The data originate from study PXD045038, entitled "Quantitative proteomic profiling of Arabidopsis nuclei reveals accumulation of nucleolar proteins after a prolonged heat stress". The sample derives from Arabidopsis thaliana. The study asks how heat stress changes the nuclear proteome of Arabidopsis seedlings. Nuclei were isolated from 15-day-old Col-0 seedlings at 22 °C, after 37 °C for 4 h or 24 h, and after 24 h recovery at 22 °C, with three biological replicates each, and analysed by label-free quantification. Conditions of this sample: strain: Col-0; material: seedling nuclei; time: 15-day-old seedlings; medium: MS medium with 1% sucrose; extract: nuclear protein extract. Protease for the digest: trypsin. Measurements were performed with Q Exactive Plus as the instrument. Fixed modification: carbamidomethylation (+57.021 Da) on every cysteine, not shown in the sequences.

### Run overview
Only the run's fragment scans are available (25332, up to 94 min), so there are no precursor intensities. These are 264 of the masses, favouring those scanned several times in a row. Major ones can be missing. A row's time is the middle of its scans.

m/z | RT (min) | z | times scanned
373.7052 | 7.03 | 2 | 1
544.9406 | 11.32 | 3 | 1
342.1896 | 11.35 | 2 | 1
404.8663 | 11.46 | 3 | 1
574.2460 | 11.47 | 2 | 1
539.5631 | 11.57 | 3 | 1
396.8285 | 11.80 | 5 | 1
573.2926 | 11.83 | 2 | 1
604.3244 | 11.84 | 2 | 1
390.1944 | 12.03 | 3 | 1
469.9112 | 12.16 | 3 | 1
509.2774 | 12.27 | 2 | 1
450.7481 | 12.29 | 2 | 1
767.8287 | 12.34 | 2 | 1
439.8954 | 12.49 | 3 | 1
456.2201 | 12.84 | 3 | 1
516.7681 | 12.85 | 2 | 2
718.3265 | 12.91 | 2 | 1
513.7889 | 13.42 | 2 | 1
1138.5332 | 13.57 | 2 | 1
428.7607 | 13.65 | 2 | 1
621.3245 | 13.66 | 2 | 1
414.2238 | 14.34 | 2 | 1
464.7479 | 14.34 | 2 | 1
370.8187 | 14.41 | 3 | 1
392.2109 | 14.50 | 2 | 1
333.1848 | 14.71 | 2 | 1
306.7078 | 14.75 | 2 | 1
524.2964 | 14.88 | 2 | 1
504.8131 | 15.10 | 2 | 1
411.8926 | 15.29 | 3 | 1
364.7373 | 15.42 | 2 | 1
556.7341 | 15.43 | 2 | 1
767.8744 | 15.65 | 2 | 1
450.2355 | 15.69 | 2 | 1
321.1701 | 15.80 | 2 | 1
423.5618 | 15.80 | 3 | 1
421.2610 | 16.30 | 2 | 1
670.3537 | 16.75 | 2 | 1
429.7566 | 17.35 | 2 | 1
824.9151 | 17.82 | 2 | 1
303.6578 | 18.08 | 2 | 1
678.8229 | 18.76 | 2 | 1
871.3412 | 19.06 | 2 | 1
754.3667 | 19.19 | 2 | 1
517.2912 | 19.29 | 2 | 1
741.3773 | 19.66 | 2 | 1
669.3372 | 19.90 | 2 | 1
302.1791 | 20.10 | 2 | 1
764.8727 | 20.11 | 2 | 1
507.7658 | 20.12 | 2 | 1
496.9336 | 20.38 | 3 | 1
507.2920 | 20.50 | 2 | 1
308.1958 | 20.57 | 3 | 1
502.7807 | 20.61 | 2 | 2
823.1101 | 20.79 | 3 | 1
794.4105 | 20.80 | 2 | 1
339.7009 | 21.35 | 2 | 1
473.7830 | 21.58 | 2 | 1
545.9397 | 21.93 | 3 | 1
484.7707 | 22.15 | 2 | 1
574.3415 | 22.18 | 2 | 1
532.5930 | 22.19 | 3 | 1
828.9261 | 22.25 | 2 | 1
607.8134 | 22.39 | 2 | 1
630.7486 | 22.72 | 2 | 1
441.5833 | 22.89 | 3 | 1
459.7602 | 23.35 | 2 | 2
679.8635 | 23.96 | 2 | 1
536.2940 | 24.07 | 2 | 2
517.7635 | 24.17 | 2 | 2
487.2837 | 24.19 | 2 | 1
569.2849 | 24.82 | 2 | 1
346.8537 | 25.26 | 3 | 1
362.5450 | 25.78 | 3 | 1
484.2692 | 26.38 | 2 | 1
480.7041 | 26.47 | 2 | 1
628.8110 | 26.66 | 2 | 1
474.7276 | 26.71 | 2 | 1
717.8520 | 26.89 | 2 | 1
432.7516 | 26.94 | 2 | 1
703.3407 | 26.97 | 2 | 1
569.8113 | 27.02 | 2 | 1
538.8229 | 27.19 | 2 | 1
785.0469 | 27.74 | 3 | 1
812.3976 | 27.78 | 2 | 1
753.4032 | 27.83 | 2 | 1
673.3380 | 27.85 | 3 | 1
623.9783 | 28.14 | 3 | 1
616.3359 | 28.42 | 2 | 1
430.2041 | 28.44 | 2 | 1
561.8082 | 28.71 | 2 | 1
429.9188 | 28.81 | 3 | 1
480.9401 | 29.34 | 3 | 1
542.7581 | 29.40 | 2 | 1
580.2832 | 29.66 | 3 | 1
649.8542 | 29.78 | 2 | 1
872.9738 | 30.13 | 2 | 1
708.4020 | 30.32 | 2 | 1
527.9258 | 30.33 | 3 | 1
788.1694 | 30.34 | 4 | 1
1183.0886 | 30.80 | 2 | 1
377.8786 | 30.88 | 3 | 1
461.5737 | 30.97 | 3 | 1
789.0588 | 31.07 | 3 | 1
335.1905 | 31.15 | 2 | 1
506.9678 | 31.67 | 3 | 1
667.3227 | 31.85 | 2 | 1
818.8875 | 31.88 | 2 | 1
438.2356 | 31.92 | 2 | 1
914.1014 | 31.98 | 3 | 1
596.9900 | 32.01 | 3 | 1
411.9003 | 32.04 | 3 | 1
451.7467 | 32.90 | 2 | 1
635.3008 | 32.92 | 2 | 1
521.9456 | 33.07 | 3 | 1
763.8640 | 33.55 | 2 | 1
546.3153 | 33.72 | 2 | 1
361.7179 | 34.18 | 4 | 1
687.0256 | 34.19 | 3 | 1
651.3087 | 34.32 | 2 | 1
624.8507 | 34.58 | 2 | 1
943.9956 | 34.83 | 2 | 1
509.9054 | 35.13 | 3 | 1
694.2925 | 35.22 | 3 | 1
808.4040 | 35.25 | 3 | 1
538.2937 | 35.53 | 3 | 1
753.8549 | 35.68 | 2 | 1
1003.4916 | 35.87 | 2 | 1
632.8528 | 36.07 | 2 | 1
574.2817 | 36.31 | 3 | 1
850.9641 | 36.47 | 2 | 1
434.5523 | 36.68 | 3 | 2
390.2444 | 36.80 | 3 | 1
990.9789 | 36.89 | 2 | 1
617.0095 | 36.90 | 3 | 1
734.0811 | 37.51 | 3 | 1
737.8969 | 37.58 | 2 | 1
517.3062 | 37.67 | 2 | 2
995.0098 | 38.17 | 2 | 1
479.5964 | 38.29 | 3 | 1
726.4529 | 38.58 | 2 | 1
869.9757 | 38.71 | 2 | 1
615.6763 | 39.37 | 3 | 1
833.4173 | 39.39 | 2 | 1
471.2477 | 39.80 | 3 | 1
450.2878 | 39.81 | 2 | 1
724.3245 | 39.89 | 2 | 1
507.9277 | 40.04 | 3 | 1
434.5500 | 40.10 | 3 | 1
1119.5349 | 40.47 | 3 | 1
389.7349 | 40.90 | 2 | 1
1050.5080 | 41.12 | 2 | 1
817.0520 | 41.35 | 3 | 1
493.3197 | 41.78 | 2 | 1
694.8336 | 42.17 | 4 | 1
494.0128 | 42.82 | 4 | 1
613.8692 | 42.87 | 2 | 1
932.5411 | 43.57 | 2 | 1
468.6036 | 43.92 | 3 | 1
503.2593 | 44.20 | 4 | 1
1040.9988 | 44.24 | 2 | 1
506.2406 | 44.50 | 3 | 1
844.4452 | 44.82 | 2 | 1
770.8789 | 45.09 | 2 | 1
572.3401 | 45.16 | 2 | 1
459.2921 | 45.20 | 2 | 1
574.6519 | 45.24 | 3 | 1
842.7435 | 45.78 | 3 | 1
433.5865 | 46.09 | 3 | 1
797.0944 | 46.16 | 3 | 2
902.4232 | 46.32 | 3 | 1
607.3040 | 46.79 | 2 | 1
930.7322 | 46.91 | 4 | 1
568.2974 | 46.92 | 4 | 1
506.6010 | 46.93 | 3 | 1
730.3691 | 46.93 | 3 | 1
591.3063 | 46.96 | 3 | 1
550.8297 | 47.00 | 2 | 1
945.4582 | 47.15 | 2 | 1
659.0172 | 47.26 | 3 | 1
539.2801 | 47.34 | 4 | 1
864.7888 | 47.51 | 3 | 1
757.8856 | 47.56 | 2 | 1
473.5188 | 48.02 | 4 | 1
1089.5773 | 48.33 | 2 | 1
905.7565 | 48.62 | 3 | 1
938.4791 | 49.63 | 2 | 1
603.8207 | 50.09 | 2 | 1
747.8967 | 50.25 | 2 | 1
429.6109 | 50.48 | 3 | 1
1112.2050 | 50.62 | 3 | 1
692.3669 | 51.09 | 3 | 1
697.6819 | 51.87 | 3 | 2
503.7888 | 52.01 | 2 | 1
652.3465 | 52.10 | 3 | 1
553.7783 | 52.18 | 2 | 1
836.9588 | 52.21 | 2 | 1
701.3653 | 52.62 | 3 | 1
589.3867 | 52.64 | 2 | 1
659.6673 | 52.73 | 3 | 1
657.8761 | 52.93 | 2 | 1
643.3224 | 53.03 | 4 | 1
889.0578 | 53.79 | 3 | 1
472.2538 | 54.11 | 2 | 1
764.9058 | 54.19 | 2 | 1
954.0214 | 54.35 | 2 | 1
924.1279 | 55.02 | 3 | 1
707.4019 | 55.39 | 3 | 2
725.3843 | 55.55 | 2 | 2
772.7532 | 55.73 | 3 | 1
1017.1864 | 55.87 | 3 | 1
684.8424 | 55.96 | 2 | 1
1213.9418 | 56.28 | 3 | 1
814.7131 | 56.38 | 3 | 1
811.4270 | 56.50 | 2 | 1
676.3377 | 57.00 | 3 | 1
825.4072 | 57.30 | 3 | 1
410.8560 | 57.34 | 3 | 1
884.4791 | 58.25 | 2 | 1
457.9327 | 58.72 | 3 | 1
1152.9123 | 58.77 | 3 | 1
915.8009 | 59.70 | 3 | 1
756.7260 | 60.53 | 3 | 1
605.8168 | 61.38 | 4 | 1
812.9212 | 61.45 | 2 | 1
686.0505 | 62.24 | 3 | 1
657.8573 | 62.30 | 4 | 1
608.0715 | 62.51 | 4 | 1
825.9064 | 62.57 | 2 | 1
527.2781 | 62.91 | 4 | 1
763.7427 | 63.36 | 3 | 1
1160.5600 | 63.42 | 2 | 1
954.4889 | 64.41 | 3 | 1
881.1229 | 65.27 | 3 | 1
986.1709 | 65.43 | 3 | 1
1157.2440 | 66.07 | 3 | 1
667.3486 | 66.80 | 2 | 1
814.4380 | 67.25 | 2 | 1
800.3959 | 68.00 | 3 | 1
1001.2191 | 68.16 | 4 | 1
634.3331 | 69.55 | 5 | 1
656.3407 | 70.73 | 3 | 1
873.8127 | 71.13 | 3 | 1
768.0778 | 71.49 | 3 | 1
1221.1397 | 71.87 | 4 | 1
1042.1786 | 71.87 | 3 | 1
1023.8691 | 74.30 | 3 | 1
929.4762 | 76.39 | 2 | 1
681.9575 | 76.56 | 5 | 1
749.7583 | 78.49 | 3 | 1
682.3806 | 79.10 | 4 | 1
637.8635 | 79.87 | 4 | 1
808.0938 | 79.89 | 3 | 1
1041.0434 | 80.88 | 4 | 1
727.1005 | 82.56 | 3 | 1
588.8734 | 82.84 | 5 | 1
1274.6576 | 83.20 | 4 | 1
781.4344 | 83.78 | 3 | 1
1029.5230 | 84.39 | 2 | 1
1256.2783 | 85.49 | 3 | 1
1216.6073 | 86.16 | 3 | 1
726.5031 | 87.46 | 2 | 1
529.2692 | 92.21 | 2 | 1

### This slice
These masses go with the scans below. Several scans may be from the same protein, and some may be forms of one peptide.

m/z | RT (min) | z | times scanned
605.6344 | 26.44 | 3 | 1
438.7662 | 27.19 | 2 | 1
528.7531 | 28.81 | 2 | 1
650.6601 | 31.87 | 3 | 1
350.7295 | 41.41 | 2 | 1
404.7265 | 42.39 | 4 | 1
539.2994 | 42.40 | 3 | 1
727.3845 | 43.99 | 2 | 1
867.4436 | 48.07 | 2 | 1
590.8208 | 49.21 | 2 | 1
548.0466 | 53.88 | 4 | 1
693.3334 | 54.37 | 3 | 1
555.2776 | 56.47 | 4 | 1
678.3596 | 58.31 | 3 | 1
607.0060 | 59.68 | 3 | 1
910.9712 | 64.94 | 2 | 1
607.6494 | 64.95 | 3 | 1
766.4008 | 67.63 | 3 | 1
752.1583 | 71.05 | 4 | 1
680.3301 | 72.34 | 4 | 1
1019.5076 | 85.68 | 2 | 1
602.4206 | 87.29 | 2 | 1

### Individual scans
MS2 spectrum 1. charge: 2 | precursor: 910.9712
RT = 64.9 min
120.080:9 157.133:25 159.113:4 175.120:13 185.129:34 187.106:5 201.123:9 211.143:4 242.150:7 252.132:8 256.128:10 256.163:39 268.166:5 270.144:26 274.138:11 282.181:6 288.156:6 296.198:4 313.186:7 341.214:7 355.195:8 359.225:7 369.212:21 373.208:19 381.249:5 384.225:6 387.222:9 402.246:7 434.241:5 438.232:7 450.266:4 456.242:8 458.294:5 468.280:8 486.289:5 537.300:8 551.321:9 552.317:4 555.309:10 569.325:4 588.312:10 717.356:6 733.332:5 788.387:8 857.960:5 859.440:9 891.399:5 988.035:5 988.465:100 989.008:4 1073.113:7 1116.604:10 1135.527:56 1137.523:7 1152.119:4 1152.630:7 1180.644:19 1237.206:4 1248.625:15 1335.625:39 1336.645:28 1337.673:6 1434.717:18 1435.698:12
Interpreted peaks:
  175.120 y1 +R
  733.332 y5
  891.399 y7 +SA
  988.465 y8 +P
  1135.527 y9 +F
  1248.625 y10 +L
  1335.625 y11 +S
  1434.717 y12 +V
  201.123 b2 +IS
  288.156 b3 +S
  387.222 b4 +V
  486.289 b5 +V
  270.144 b3-H2O
  369.212 b4-H2O
  468.280 b5-H2O
  555.309 b6-H2O
  359.225 a4
  458.294 a5
  159.113 int(SV-CO)
  187.106 int(SV)
  256.128 int(PSA)
  274.138 int(SSV)
  373.208 int(SSVV)
  120.080 F immonium
Call: ISSVVSLFPSAGWWER
Confidence in the match: 99%
Apparently also in the isolation window: ALALGASGIFIGRPVVFSLAAEGEAGVR, 3+, precursor 910.18. Ions: b2 185.129, b3 256.163, y4 402.246, y6 588.312, y8 788.387

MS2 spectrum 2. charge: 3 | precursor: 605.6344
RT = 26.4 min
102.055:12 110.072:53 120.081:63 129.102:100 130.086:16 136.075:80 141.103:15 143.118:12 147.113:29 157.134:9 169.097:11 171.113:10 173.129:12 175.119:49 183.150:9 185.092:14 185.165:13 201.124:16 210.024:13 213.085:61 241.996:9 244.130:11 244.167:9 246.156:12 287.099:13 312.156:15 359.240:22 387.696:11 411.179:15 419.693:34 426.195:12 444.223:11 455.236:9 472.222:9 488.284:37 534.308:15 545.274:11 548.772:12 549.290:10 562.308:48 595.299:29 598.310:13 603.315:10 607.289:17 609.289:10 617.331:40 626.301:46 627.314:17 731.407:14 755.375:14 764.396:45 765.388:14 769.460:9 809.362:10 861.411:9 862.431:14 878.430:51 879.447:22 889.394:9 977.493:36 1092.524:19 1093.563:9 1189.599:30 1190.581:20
Interpreted peaks:
  175.119 y1 +R
  246.156 y2 +A
  359.240 y3 +L
  488.284 y4 +E
  617.331 y5 +E
  764.396 y6 +F
  878.430 y7 +N
  977.493 y8 +V
  1092.524 y9 +D
  1189.599 y10 +P
  595.299 y10++
  626.301 b5
  419.693 b7++ +PD
  861.411 y7-NH3
  472.222 b4-NH3
  562.308 b5-CH4SO
  609.289 b5-NH3
  411.179 b7-NH3++
  598.310 a5
  185.092 int(PD-CO)
  213.085 int(PD)
  312.156 int(PDV)
  426.195 int(PDVN)
  102.055 E immonium
  110.072 H immonium
  120.081 F immonium
Call: KM[Oxidation]NVHPDVNFEELAR
Confidence in the match: 99%

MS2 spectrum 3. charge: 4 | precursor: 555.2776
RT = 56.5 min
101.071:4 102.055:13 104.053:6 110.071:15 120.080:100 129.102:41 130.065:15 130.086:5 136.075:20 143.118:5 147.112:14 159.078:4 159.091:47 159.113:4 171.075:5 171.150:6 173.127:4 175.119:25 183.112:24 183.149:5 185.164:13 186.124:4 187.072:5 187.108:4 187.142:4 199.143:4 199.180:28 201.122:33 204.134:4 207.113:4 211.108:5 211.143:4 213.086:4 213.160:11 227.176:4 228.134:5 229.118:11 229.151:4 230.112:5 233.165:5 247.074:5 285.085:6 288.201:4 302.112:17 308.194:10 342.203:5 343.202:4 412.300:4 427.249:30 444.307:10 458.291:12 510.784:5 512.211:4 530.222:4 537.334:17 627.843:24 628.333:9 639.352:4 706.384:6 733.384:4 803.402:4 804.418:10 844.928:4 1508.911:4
Interpreted peaks:
  175.119 y1 +R
  444.307 y3 +LR
  510.784 y8++
  627.843 y10++ +SF
  844.928 y14++
  229.118 b2 +EV
  530.222 b4 +WD
  639.352 y5-NH3
  211.108 b2-H2O
  512.211 b4-H2O
  102.055 a1
  201.122 a2
  159.113 int(VS-CO)
  187.108 int(VS)
  213.086 int(PD)
  228.134 int(IN)
  247.074 int(DM)
  302.112 int(WD)
  104.053 M immonium
  110.071 H immonium
  120.080 F immonium
  159.091 W immonium
Call: EVWDMFGVSFINHPDLRR
Confidence in the match: 80%

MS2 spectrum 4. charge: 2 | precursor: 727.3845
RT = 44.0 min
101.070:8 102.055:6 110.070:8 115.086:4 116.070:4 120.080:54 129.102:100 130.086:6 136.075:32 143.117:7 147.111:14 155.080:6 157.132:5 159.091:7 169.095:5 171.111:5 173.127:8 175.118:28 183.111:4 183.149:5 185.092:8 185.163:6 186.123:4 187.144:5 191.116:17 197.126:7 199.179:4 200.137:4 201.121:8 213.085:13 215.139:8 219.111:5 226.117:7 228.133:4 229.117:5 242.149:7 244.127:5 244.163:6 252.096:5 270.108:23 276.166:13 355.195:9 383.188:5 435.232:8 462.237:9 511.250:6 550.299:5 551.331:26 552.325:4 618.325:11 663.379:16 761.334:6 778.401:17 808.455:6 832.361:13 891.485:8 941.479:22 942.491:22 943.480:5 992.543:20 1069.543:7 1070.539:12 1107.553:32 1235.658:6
Interpreted peaks:
  175.118 y1 +R
  550.299 y4 +FVE
  663.379 y5 +L
  778.401 y6 +D
  891.485 y7 +I
  992.543 y8 +T
  1107.553 y9 +D
  1235.658 y10 +K
  618.325 y10++
  219.111 b2 +AF
  462.237 b4 +KD
  191.116 a2
  102.055 E immonium
  120.080 F immonium
Call: AFKDTIDLFVER
Confidence in the match: 99%

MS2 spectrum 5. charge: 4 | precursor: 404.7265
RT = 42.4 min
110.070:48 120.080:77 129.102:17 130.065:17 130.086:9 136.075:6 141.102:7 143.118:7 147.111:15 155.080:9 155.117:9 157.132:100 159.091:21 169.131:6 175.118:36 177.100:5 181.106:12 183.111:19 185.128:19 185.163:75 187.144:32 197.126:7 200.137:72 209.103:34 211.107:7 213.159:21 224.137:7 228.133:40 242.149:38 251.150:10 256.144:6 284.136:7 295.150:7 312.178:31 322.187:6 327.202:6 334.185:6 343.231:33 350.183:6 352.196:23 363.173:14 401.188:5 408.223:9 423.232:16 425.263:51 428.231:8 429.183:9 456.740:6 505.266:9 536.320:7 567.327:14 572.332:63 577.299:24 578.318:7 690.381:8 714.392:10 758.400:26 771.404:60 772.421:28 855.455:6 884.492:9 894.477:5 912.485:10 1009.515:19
Interpreted peaks:
  175.118 y1 +R
  312.178 y2 +H
  425.263 y3 +L
  572.332 y4 +F
  758.400 y5 +W
  855.455 y6 +P
  428.231 y6++
  912.485 y7 +G
  456.740 y7++
  505.266 y8++ +P
  185.128 b2 +AL
  536.320 b5 +TIH
  295.150 y2-NH3
  157.132 a2
  322.187 int(IHA)
  334.185 int(TIH-H2O)
  352.196 int(TIH)
  363.173 int(HAPG)
  423.232 int(TIHA)
  110.070 H immonium
  120.080 F immonium
  159.091 W immonium
Call: ALTIHAPGPWFLHR
Confidence in the match: 99%

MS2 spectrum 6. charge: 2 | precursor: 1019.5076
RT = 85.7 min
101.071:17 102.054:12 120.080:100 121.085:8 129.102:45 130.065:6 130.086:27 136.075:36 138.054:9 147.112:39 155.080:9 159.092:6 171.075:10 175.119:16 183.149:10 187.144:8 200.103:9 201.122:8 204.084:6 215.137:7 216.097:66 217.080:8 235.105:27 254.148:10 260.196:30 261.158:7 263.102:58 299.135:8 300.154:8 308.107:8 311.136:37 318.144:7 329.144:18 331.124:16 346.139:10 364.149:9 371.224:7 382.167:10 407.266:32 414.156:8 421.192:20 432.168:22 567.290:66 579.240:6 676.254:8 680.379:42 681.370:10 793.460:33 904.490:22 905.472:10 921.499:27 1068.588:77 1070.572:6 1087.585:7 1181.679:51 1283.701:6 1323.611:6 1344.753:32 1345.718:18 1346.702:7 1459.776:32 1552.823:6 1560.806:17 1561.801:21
Interpreted peaks:
  147.112 y1 +K
  260.196 y2 +L
  407.266 y3 +F
  567.290 y4 +C
  680.379 y5 +L
  793.460 y6 +L
  1068.588 y8 +FQ
  1181.679 y9 +L
  1344.753 y10 +Y
  1459.776 y11 +D
  1560.806 y12 +T
  263.102 b2 +FD
  364.149 b3 +T
  579.240 b5 +NT
  129.102 y1-H2O
  130.086 y1-NH3
  904.490 y7-NH3
  346.139 b3-H2O
  676.254 b6-H2O
  235.105 a2
  216.097 int(TN)
  217.080 int(DT)
  261.158 int(LF)
  308.107 int(CF)
  331.124 int(DTN)
  421.192 int(LCF)
  432.168 int(DTNT)
  101.071 Q immonium
  120.080 F immonium
  136.075 Y immonium
  121.085 F immonium iso1
  1561.801 y12 iso1
Call: FDTNTDYLFQLLCFLK
Confidence in the match: 99%

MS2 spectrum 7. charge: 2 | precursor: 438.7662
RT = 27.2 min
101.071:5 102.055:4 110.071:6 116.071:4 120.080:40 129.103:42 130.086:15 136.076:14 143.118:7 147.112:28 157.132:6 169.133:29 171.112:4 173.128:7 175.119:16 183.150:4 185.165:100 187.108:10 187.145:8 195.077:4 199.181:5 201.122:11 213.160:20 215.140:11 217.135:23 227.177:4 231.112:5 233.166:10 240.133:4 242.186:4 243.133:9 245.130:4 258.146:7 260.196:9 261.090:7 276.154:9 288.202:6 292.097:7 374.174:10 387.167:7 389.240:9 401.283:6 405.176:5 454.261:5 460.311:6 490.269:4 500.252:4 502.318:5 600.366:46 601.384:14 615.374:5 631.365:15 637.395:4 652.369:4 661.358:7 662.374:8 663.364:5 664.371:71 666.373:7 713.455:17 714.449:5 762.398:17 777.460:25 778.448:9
Interpreted peaks:
  147.112 y1 +K
  260.196 y2 +L
  460.311 y4 +SL
  664.371 y6 +GM[Oxidation]
  777.460 y7 +L
  213.160 b2 +VL
  129.103 y1-H2O
  130.086 y1-NH3
  713.455 y7-CH4SO
  185.165 a2
  242.186 a3
  292.097 int(GM[Oxidation]S)
Call: VLGM[Oxidation]SLLK
Confidence in the match: 98%

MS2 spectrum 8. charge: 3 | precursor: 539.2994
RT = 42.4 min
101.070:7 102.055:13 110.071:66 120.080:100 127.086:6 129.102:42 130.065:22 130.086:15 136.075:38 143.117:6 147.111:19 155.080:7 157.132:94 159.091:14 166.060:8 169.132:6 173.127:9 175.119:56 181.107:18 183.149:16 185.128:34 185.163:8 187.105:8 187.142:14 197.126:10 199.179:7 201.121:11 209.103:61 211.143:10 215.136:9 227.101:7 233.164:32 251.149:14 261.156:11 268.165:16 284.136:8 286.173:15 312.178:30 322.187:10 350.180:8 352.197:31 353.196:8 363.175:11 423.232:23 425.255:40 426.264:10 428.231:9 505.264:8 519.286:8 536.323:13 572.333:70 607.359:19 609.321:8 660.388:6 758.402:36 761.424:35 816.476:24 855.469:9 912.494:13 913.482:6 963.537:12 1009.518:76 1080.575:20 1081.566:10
The same neutral mass as scan 5, at another charge and at about the same time. Shared peaks include that scan's y2, y3, y4, y5, y6, y6++, y7 and y8++.
Interpreted peaks:
  175.119 y1 +R
  312.178 y2 +H
  425.255 y3 +L
  572.333 y4 +F
  758.402 y5 +W
  855.469 y6 +P
  428.231 y6++
  912.494 y7 +G
  1009.518 y8 +P
  505.264 y8++
  1080.575 y9 +A
  609.321 y10++ +H
  185.128 b2 +AL
  286.173 b3 +T
  536.323 b5 +IH
  607.359 b6 +A
  761.424 b8 +PG
  268.165 b3-H2O
  157.132 a2
  127.086 int(PG-CO)
  155.080 int(PG)
  181.107 int(HA-CO)
  209.103 int(HA)
  251.149 int(IH)
  322.187 int(IHA)
  352.197 int(TIH)
  363.175 int(HAPG)
  423.232 int(TIHA)
  110.071 H immonium
  120.080 F immonium
  159.091 W immonium
Call: ALTIHAPGPWFLHR
Confidence in the match: 99%

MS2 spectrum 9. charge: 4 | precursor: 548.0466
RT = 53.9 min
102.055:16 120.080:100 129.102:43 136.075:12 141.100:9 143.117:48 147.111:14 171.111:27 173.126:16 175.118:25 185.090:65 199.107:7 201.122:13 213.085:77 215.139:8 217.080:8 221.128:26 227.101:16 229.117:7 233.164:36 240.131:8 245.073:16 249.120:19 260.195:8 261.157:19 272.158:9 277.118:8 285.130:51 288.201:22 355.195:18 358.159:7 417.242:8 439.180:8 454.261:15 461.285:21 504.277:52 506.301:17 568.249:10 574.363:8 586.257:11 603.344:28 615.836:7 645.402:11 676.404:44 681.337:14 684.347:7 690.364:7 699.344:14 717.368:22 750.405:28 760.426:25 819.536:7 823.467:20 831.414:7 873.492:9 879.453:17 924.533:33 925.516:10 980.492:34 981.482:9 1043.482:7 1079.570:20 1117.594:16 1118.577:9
Interpreted peaks:
  175.118 y1 +R
  461.285 y4 +GTK
  574.363 y5 +I
  645.402 y6 +A
  760.426 y7 +D
  1117.594 y10 +DEI
  615.836 y11++ +I
  586.257 b5
  699.344 b6 +I
  240.131 b2-H2O
  568.249 b5-H2O
  681.337 b6-H2O
  102.055 a1
  272.158 int(IGT)
  358.159 int(IDE)
  120.080 F immonium
Call: EKAPCIIFIDEIDAIGTKR
Confidence in the match: 99%

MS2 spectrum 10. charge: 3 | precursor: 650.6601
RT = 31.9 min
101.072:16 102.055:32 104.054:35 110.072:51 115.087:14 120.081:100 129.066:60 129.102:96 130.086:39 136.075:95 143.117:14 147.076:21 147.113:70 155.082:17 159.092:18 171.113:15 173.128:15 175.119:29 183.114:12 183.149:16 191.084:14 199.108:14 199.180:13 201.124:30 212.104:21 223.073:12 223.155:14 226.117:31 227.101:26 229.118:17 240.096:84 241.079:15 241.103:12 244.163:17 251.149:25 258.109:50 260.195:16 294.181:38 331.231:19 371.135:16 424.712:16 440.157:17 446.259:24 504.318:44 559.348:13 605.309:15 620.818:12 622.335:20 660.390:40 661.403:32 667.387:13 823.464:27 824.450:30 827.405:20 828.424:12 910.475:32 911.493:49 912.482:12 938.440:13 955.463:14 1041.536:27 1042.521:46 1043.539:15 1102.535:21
Interpreted peaks:
  147.113 y1 +K
  294.181 y2 +F
  504.318 y4 +PI
  667.387 y5 +Y
  827.405 y6 +C
  955.463 y7 +Q
  1102.535 y8 +F
  251.149 b2 +HL
  622.335 b5 +KEN
  424.712 b7++ +PE
  129.102 y1-H2O
  130.086 y1-NH3
  938.440 y7-NH3
  605.309 b5-NH3
  223.155 a2
  101.072 Q immonium
  102.055 E immonium
  110.072 H immonium
  120.081 F immonium
  136.075 Y immonium
Call: HLKENPEFQCYPIFK
Confidence in the match: 99%

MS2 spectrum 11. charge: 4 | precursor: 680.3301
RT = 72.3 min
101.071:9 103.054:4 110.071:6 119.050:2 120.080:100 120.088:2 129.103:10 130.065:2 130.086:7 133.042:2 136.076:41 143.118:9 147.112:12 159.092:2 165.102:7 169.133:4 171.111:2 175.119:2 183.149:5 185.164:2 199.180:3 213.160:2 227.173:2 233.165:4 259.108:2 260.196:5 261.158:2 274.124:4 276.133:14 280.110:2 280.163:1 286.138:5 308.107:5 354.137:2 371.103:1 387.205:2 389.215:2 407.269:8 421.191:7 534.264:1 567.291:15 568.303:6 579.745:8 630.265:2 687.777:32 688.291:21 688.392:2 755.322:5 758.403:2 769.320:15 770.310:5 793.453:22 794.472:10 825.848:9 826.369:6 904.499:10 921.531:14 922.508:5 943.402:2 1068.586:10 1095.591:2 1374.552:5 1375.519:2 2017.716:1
Against scan 6, this peptide measures about 680.29 Da heavier. Recurring here: that scan's y1, y2, y3, y4, y6 and y8. Moved by the same mass: that scan's b2 to 943.402 (b8 here).
Interpreted peaks:
  147.112 y1 +K
  260.196 y2 +L
  407.269 y3 +F
  567.291 y4 +C
  793.453 y6 +LL
  921.531 y7 +Q
  1068.586 y8 +F
  354.137 b3 +SEH
  943.402 b8
  579.745 b10++ +TN
  630.265 b11++ +T
  1374.552 b12 +D
  687.777 b12++
  769.320 b13++ +Y
  825.848 b14++ +L
  129.103 y1-H2O
  130.086 y1-NH3
  904.499 y7-NH3
  199.180 int(LL-CO)
  227.173 int(LL)
  233.165 int(LF-CO)
  261.158 int(LF)
  276.133 int(FQ)
  387.205 int(LLC)
  389.215 int(LFQ)
  101.071 Q immonium
  110.071 H immonium
  120.080 F immonium
  133.042 C(cam) immonium
  136.076 Y immonium
Call: SEHGNRFDTNTDYLFQLLCFLK
Confidence in the match: 99%

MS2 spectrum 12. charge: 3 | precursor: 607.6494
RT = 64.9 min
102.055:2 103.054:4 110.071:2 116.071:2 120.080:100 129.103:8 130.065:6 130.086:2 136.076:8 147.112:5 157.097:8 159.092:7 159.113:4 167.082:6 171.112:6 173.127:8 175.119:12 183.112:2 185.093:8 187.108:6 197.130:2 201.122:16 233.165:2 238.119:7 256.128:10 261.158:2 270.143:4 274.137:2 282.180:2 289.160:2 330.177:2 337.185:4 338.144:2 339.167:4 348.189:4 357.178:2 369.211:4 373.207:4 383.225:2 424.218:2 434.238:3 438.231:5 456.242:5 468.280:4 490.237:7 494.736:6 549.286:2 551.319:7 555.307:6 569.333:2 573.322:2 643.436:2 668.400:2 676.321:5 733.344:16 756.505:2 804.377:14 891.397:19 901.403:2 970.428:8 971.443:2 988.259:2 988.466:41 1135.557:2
Same neutral mass as scan 1, in a different charge state and at about the same time. Recurring here: scan 1's b2, y1, y5, y7 and y8.
Interpreted peaks:
  175.119 y1 +R
  490.237 y3 +WE
  676.321 y4 +W
  733.344 y5 +G
  804.377 y6 +A
  891.397 y7 +S
  988.466 y8 +P
  494.736 y8++
  201.122 b2 +IS
  573.322 b6
  971.443 y8-NH3
  183.112 b2-H2O
  270.143 b3-H2O
  369.211 b4-H2O
  468.280 b5-H2O
  555.307 b6-H2O
  668.400 b7-H2O
  173.127 a2
  157.097 int(PS-CO)
  159.113 int(SV-CO)
  167.082 int(PS-H2O)
  185.093 int(PS)
  187.108 int(SV)
  233.165 int(LF-CO)
  238.119 int(PSA-H2O)
  256.128 int(PSA)
  261.158 int(LF)
  274.137 int(SSV)
  348.189 int(SLF)
  373.207 int(SSVV)
  102.055 E immonium
  120.080 F immonium
  159.092 W immonium
Call: ISSVVSLFPSAGWWER
Confidence in the match: 99%

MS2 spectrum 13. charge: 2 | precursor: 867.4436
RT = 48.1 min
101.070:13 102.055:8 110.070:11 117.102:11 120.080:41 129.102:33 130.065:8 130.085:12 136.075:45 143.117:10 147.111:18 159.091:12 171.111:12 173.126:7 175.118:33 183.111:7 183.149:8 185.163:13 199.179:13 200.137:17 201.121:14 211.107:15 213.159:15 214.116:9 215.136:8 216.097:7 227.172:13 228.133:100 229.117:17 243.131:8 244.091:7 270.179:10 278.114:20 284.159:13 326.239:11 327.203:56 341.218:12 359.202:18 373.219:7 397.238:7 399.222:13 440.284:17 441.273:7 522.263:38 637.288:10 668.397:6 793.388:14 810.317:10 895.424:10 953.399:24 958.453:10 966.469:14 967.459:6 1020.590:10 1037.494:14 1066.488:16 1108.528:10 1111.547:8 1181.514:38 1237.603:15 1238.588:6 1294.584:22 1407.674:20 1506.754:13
Interpreted peaks:
  175.118 y1 +R
  359.202 y3 +PS
  522.263 y4 +Y
  637.288 y5 +D
  793.388 y7 +GV
  953.399 y8 +C
  1066.488 y9 +I
  1181.514 y10 +D
  1294.584 y11 +I
  1407.674 y12 +L
  1506.754 y13 +V
  228.133 b2 +VQ
  327.203 b3 +V
  440.284 b4 +L
  668.397 b6 +ID
  211.107 b2-NH3
  200.137 a2
  185.163 int(VL-CO)
  199.179 int(LI-CO)
  201.121 int(ID-CO)
  213.159 int(VL)
  227.172 int(LI)
  229.117 int(ID)
  326.239 int(VLI)
  341.218 int(QVL)
  101.070 Q immonium
  136.075 Y immonium
Call: VQVLIDICGVDYPSR
Confidence in the match: 99%

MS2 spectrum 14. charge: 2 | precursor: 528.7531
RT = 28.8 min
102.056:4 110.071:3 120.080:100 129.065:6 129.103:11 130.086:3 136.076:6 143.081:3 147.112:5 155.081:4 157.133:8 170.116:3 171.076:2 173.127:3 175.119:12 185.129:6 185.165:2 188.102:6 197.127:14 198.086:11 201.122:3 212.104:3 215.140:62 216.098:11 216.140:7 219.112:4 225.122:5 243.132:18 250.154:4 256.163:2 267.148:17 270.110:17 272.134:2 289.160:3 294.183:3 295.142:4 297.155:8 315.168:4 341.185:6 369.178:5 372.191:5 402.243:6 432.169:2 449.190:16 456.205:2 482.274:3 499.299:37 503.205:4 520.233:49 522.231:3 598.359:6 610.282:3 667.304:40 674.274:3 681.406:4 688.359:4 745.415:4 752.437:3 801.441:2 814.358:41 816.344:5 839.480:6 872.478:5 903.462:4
Interpreted peaks:
  175.119 y1 +R
  289.160 y2 +N
  449.190 y3 +C
  520.233 y4 +A
  667.304 y5 +F
  814.358 y6 +F
  243.132 b2 +EI
  272.134 y2-NH3
  432.169 y3-NH3
  503.205 y4-NH3
  225.122 b2-H2O
  372.191 b3-H2O
  102.056 a1
  215.140 a2
  219.112 int(FA)
  267.148 int(FF-CO)
  295.142 int(FF)
  120.080 F immonium
Call: EIFFACNR
Confidence in the match: 99%
Apparently also in the isolation window: NTVPGDVSAM[Oxidation]VPGGIR, 3+, precursor 529.27. Ions: b2 216.098, y4 402.243, y5 499.299, y6 598.359, y9 903.462

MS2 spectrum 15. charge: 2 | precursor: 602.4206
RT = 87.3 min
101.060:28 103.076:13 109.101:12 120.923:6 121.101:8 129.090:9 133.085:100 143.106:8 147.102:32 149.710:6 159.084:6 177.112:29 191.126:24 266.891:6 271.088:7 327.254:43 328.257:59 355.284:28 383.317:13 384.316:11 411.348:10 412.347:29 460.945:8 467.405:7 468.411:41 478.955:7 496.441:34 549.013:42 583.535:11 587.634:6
Interpreted peaks: no ion series assigned
Call: unidentified

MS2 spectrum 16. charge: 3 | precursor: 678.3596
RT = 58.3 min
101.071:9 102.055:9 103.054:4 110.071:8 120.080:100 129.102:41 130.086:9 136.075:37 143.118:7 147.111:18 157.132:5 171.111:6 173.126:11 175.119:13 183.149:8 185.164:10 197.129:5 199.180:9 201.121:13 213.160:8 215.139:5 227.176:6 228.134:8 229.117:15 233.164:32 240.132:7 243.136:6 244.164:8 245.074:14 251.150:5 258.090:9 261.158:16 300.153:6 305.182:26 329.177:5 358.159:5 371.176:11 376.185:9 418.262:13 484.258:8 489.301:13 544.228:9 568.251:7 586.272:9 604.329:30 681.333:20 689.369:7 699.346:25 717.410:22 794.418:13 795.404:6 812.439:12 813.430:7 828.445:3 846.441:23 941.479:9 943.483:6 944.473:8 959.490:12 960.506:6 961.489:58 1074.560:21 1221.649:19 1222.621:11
Relative to scan 9, this peptide measures about 156.10 Da lighter. Shared peaks include scan 9's b6. Moved by the same mass: scan 9's y4 to 305.182 (y3 here), y5 to 418.262 (y4 here), y6 to 489.301 (y5 here), y7 to 604.329 (y6 here), y10 to 961.489 (y9 here).
Interpreted peaks:
  147.111 y1 +K
  305.182 y3 +GT
  418.262 y4 +I
  489.301 y5 +A
  604.329 y6 +D
  717.410 y7 +I
  846.441 y8 +E
  961.489 y9 +D
  1074.560 y10 +I
  1221.649 y11 +F
  329.177 b3 +EKA
  586.272 b5 +PC
  699.346 b6 +I
  812.439 b7 +I
  959.490 b8 +F
  129.102 y1-H2O
  130.086 y1-NH3
  201.121 y4-NH3++
  828.445 y8-H2O
  943.483 y9-H2O
  944.473 y9-NH3
  240.132 b2-H2O
  568.251 b5-H2O
  681.333 b6-H2O
  794.418 b7-H2O
  795.404 b7-NH3
  941.479 b8-H2O
  102.055 a1
  143.118 int(IG-CO)
  171.111 int(IG)
  199.180 int(II-CO)
  227.176 int(II)
  229.117 int(ID)
  233.164 int(IF-CO)
  245.074 int(DE)
  258.090 int(PC)
  261.158 int(IF)
  300.153 int(IDA)
  358.159 int(IDE)
  371.176 int(PCI)
  376.185 int(FID)
  484.258 int(PCII)
  120.080 F immonium
Call: EKAPCIIFIDEIDAIGTK
Confidence in the match: 99%

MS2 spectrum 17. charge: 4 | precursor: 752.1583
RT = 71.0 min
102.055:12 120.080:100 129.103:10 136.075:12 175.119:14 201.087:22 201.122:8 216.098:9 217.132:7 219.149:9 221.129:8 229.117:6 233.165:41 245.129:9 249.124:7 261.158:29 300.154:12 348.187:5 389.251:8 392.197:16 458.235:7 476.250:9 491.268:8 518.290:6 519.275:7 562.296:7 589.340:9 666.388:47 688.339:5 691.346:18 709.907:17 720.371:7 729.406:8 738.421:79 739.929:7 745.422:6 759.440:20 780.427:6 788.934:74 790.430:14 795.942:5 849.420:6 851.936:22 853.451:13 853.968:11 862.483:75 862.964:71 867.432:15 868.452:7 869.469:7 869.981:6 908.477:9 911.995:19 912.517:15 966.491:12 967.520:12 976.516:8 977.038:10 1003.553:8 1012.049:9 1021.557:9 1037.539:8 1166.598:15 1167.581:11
Interpreted peaks: no ion series assigned
Call: unassigned

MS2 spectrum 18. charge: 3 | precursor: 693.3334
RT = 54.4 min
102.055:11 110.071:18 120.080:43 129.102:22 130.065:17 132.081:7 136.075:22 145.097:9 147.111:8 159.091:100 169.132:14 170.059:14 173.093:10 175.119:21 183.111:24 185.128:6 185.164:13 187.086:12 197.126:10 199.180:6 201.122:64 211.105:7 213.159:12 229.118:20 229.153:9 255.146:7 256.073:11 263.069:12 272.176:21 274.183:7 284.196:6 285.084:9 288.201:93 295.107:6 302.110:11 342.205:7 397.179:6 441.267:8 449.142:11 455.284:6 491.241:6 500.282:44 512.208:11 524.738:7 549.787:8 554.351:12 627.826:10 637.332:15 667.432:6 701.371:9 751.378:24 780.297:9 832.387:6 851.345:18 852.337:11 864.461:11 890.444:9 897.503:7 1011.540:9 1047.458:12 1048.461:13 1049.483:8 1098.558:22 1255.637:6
Interpreted peaks:
  175.119 y1 +R
  288.201 y2 +L
  500.282 y4 +PD
  637.332 y5 +H
  751.378 y6 +N
  864.461 y7 +I
  1011.540 y8 +F
  1098.558 y9 +S
  549.787 y9++
  627.826 y11++ +GV
  701.371 y12++ +F
  832.387 y14++ +DM[Oxidation]
  229.118 b2 +EV
  211.105 b2-H2O
  397.179 b3-H2O
  512.208 b4-H2O
  102.055 a1
  201.122 a2
  263.069 int(DM[Oxidation])
  295.107 int(M[Oxidation]F)
  302.110 int(WD)
  449.142 int(WDM[Oxidation])
  110.071 H immonium
  120.080 F immonium
  159.091 W immonium
Call: EVWDM[Oxidation]FGVSFINHPDLR
Confidence in the match: 99%

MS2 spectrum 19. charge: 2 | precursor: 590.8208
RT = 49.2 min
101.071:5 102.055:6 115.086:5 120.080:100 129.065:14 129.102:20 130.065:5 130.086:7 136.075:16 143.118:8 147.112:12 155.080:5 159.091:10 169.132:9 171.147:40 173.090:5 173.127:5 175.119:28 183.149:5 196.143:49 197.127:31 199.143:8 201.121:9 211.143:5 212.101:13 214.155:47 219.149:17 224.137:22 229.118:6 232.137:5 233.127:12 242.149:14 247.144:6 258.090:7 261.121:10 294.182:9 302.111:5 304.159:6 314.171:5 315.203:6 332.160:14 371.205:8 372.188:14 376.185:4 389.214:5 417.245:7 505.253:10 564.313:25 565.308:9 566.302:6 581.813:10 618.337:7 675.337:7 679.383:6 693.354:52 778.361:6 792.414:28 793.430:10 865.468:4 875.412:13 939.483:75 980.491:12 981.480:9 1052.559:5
Interpreted peaks:
  175.119 y1 +R
  304.159 y2 +E
  417.245 y3 +L
  564.313 y4 +F
  693.354 y5 +E
  792.414 y6 +V
  939.483 y7 +F
  1052.559 y8 +I
  242.149 b2 +QI
  389.214 b3 +F
  675.337 y5-H2O
  224.137 b2-H2O
  371.205 b3-H2O
  372.188 b3-NH3
  101.071 a1
  214.155 a2
  581.813 p-H2O++
  201.121 int(VE-CO)
  219.149 int(FV-CO)
  229.118 int(VE)
  247.144 int(FV)
  376.185 int(FVE)
  102.055 E immonium
  120.080 F immonium
Call: QIFVEFLER
Confidence in the match: 99%

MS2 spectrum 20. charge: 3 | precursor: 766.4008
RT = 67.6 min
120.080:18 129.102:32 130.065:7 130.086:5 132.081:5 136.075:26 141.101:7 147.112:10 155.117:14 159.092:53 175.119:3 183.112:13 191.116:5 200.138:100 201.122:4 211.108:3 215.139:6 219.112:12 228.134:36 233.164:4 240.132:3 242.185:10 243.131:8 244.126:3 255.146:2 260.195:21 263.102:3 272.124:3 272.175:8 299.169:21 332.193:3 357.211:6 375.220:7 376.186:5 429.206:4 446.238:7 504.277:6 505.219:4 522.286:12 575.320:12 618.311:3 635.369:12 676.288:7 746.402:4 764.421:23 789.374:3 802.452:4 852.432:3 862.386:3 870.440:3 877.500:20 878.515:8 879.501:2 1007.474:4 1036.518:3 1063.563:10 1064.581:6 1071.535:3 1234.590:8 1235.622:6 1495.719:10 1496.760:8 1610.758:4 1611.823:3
Interpreted peaks:
  147.112 y1 +K
  260.195 y2 +L
  375.220 y3 +D
  522.286 y4 +F
  635.369 y5 +I
  764.421 y6 +E
  877.500 y7 +I
  1063.563 y8 +W
  1495.719 y12
  1610.758 y13 +D
  228.134 b2 +NI
  299.169 b3 +A
  446.238 b4 +F
  802.452 b7 +IKD
  1071.535 b10 +PDG
  1234.590 b11 +Y
  129.102 y1-H2O
  130.086 y1-NH3
  242.185 y2-H2O
  357.211 y3-H2O
  504.277 y4-H2O
  746.402 y6-H2O
  211.108 b2-NH3
  429.206 b4-NH3
  200.138 a2
  191.116 int(AF-CO)
  215.139 int(IE-CO)
  219.112 int(AF)
  243.131 int(IE)
  244.126 int(KD)
  263.102 int(FD)
  332.193 int(IAF)
  376.186 int(IFD)
  120.080 F immonium
  136.075 Y immonium
  159.092 W immonium
Call: NIAFIKDPDGYWIEIFDLK
Confidence in the match: 99%

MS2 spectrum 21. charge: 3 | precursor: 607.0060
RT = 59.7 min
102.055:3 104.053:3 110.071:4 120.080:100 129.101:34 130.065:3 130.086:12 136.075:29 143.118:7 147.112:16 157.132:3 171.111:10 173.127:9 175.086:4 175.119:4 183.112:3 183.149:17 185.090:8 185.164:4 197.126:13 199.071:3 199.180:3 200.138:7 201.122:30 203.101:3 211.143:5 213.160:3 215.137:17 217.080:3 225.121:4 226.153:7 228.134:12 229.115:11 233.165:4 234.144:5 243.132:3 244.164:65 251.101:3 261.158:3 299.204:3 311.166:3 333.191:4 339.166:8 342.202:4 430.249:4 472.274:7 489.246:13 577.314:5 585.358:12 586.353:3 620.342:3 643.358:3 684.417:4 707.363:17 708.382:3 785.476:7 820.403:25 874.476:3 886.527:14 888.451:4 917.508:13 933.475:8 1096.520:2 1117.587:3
Interpreted peaks:
  147.112 y1 +K
  244.164 y2 +P
  472.274 y4 +LD
  585.358 y5 +L
  684.417 y6 +V
  785.476 y7 +T
  886.527 y8 +T
  299.204 b3 +KGI
  430.249 b4 +M
  577.314 b5 +F
  820.403 b7 +QD
  933.475 b8 +I
  129.101 y1-H2O
  130.086 y1-NH3
  226.153 y2-H2O
  1117.587 b10-H2O
  143.118 int(GI-CO)
  171.111 int(GI)
  173.127 int(TV-CO)
  183.112 int(TV-H2O)
  185.090 int(TT-H2O)
  185.164 int(VL-CO)
  197.126 int(IT-H2O)
  201.122 int(TV)
  203.101 int(TT)
  213.160 int(VL)
  215.137 int(IT)
  342.202 int(LLD)
  104.053 M immonium
  120.080 F immonium
Call: KGIMFQDITTVLLDPK
Confidence in the match: 99%

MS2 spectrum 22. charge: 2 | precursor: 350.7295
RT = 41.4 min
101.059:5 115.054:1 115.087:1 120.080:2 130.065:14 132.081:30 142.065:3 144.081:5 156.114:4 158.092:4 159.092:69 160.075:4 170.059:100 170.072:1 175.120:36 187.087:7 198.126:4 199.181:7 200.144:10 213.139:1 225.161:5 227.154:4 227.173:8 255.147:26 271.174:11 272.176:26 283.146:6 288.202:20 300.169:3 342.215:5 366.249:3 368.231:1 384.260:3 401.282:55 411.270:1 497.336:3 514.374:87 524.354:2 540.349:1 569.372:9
Interpreted peaks: no ion series assigned
Call: no confident match

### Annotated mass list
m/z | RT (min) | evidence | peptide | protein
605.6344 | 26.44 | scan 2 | KM[Oxidation]NVHPDVNFEELAR | RPT5A
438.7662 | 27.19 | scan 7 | VLGM[Oxidation]SLLK | At1g08110
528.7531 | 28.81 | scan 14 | EIFFACNR | Bifunctional inhibitor/lipid-transfer protein/seed storage 2S albumin superfamily protein (Q9SUX0)
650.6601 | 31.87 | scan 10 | HLKENPEFQCYPIFK | CRD1
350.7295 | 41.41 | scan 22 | unlabelled | -
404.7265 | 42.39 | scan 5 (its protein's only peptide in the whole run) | ALTIHAPGPWFLHR | At5g13070 (Q9FYA3) (rests on one peptide)
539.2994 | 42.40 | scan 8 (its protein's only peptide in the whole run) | ALTIHAPGPWFLHR | At5g13070 (Q9FYA3) (rests on one peptide)
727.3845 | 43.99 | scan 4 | AFKDTIDLFVER | APT3 (or a close relative)
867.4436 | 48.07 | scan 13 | VQVLIDICGVDYPSR | NAD9
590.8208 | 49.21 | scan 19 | QIFVEFLER | CRD1
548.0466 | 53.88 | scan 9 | EKAPCIIFIDEIDAIGTKR | RPT5A
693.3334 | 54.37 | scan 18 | EVWDM[Oxidation]FGVSFINHPDLR | NAD9
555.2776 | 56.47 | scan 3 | EVWDMFGVSFINHPDLRR (uncertain) | NAD9, if the peptide is right
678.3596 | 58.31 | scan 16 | EKAPCIIFIDEIDAIGTK | RPT5A
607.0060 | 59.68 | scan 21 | KGIMFQDITTVLLDPK | APT3
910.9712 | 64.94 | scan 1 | ISSVVSLFPSAGWWER | NAD9
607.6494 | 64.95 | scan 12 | ISSVVSLFPSAGWWER | NAD9
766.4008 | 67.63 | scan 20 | NIAFIKDPDGYWIEIFDLK | At1g08110
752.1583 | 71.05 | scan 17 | unlabelled | -
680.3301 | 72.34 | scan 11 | SEHGNRFDTNTDYLFQLLCFLK | NAD9
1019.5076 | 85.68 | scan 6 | FDTNTDYLFQLLCFLK | NAD9
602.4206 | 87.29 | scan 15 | unlabelled | -

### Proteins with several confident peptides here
- Scans 1, 6, 11, 12, 13 and 18: 5 peptides of NADH dehydrogenase [ubiquinone] iron-sulfur protein 3 (NAD9, Q95748). These scans cover residues 25-46, 53-67 and 98-130 of its 190 residues. Scan 3 may belong here too.
- Scans 2, 9 and 16: 3 peptides of 26S proteasome regulatory subunit 6A homolog A (RPT5A, Q9SEI2). These scans cover residues 262-280 and 357-371 of its 424 residues.
- Scans 4 and 21: 2 peptides of Adenine phosphoribosyltransferase 3 (APT3, Q9SUW2). These scans cover residues 28-55 of its 183 residues. 1 of the peptides could also come from a close relative.
- Scans 7 and 20: 2 peptides of Lactoylglutathione lyase (At1g08110, Q8H0V3). These scans cover residues 48-55 and 157-175 of its 185 residues.
- Scans 10 and 19: 2 peptides of Magnesium-protoporphyrin IX monomethyl ester [oxidative] cyclase, chloroplastic (CRD1, Q9M591). These scans cover residues 130-138 and 233-247 of its 409 residues.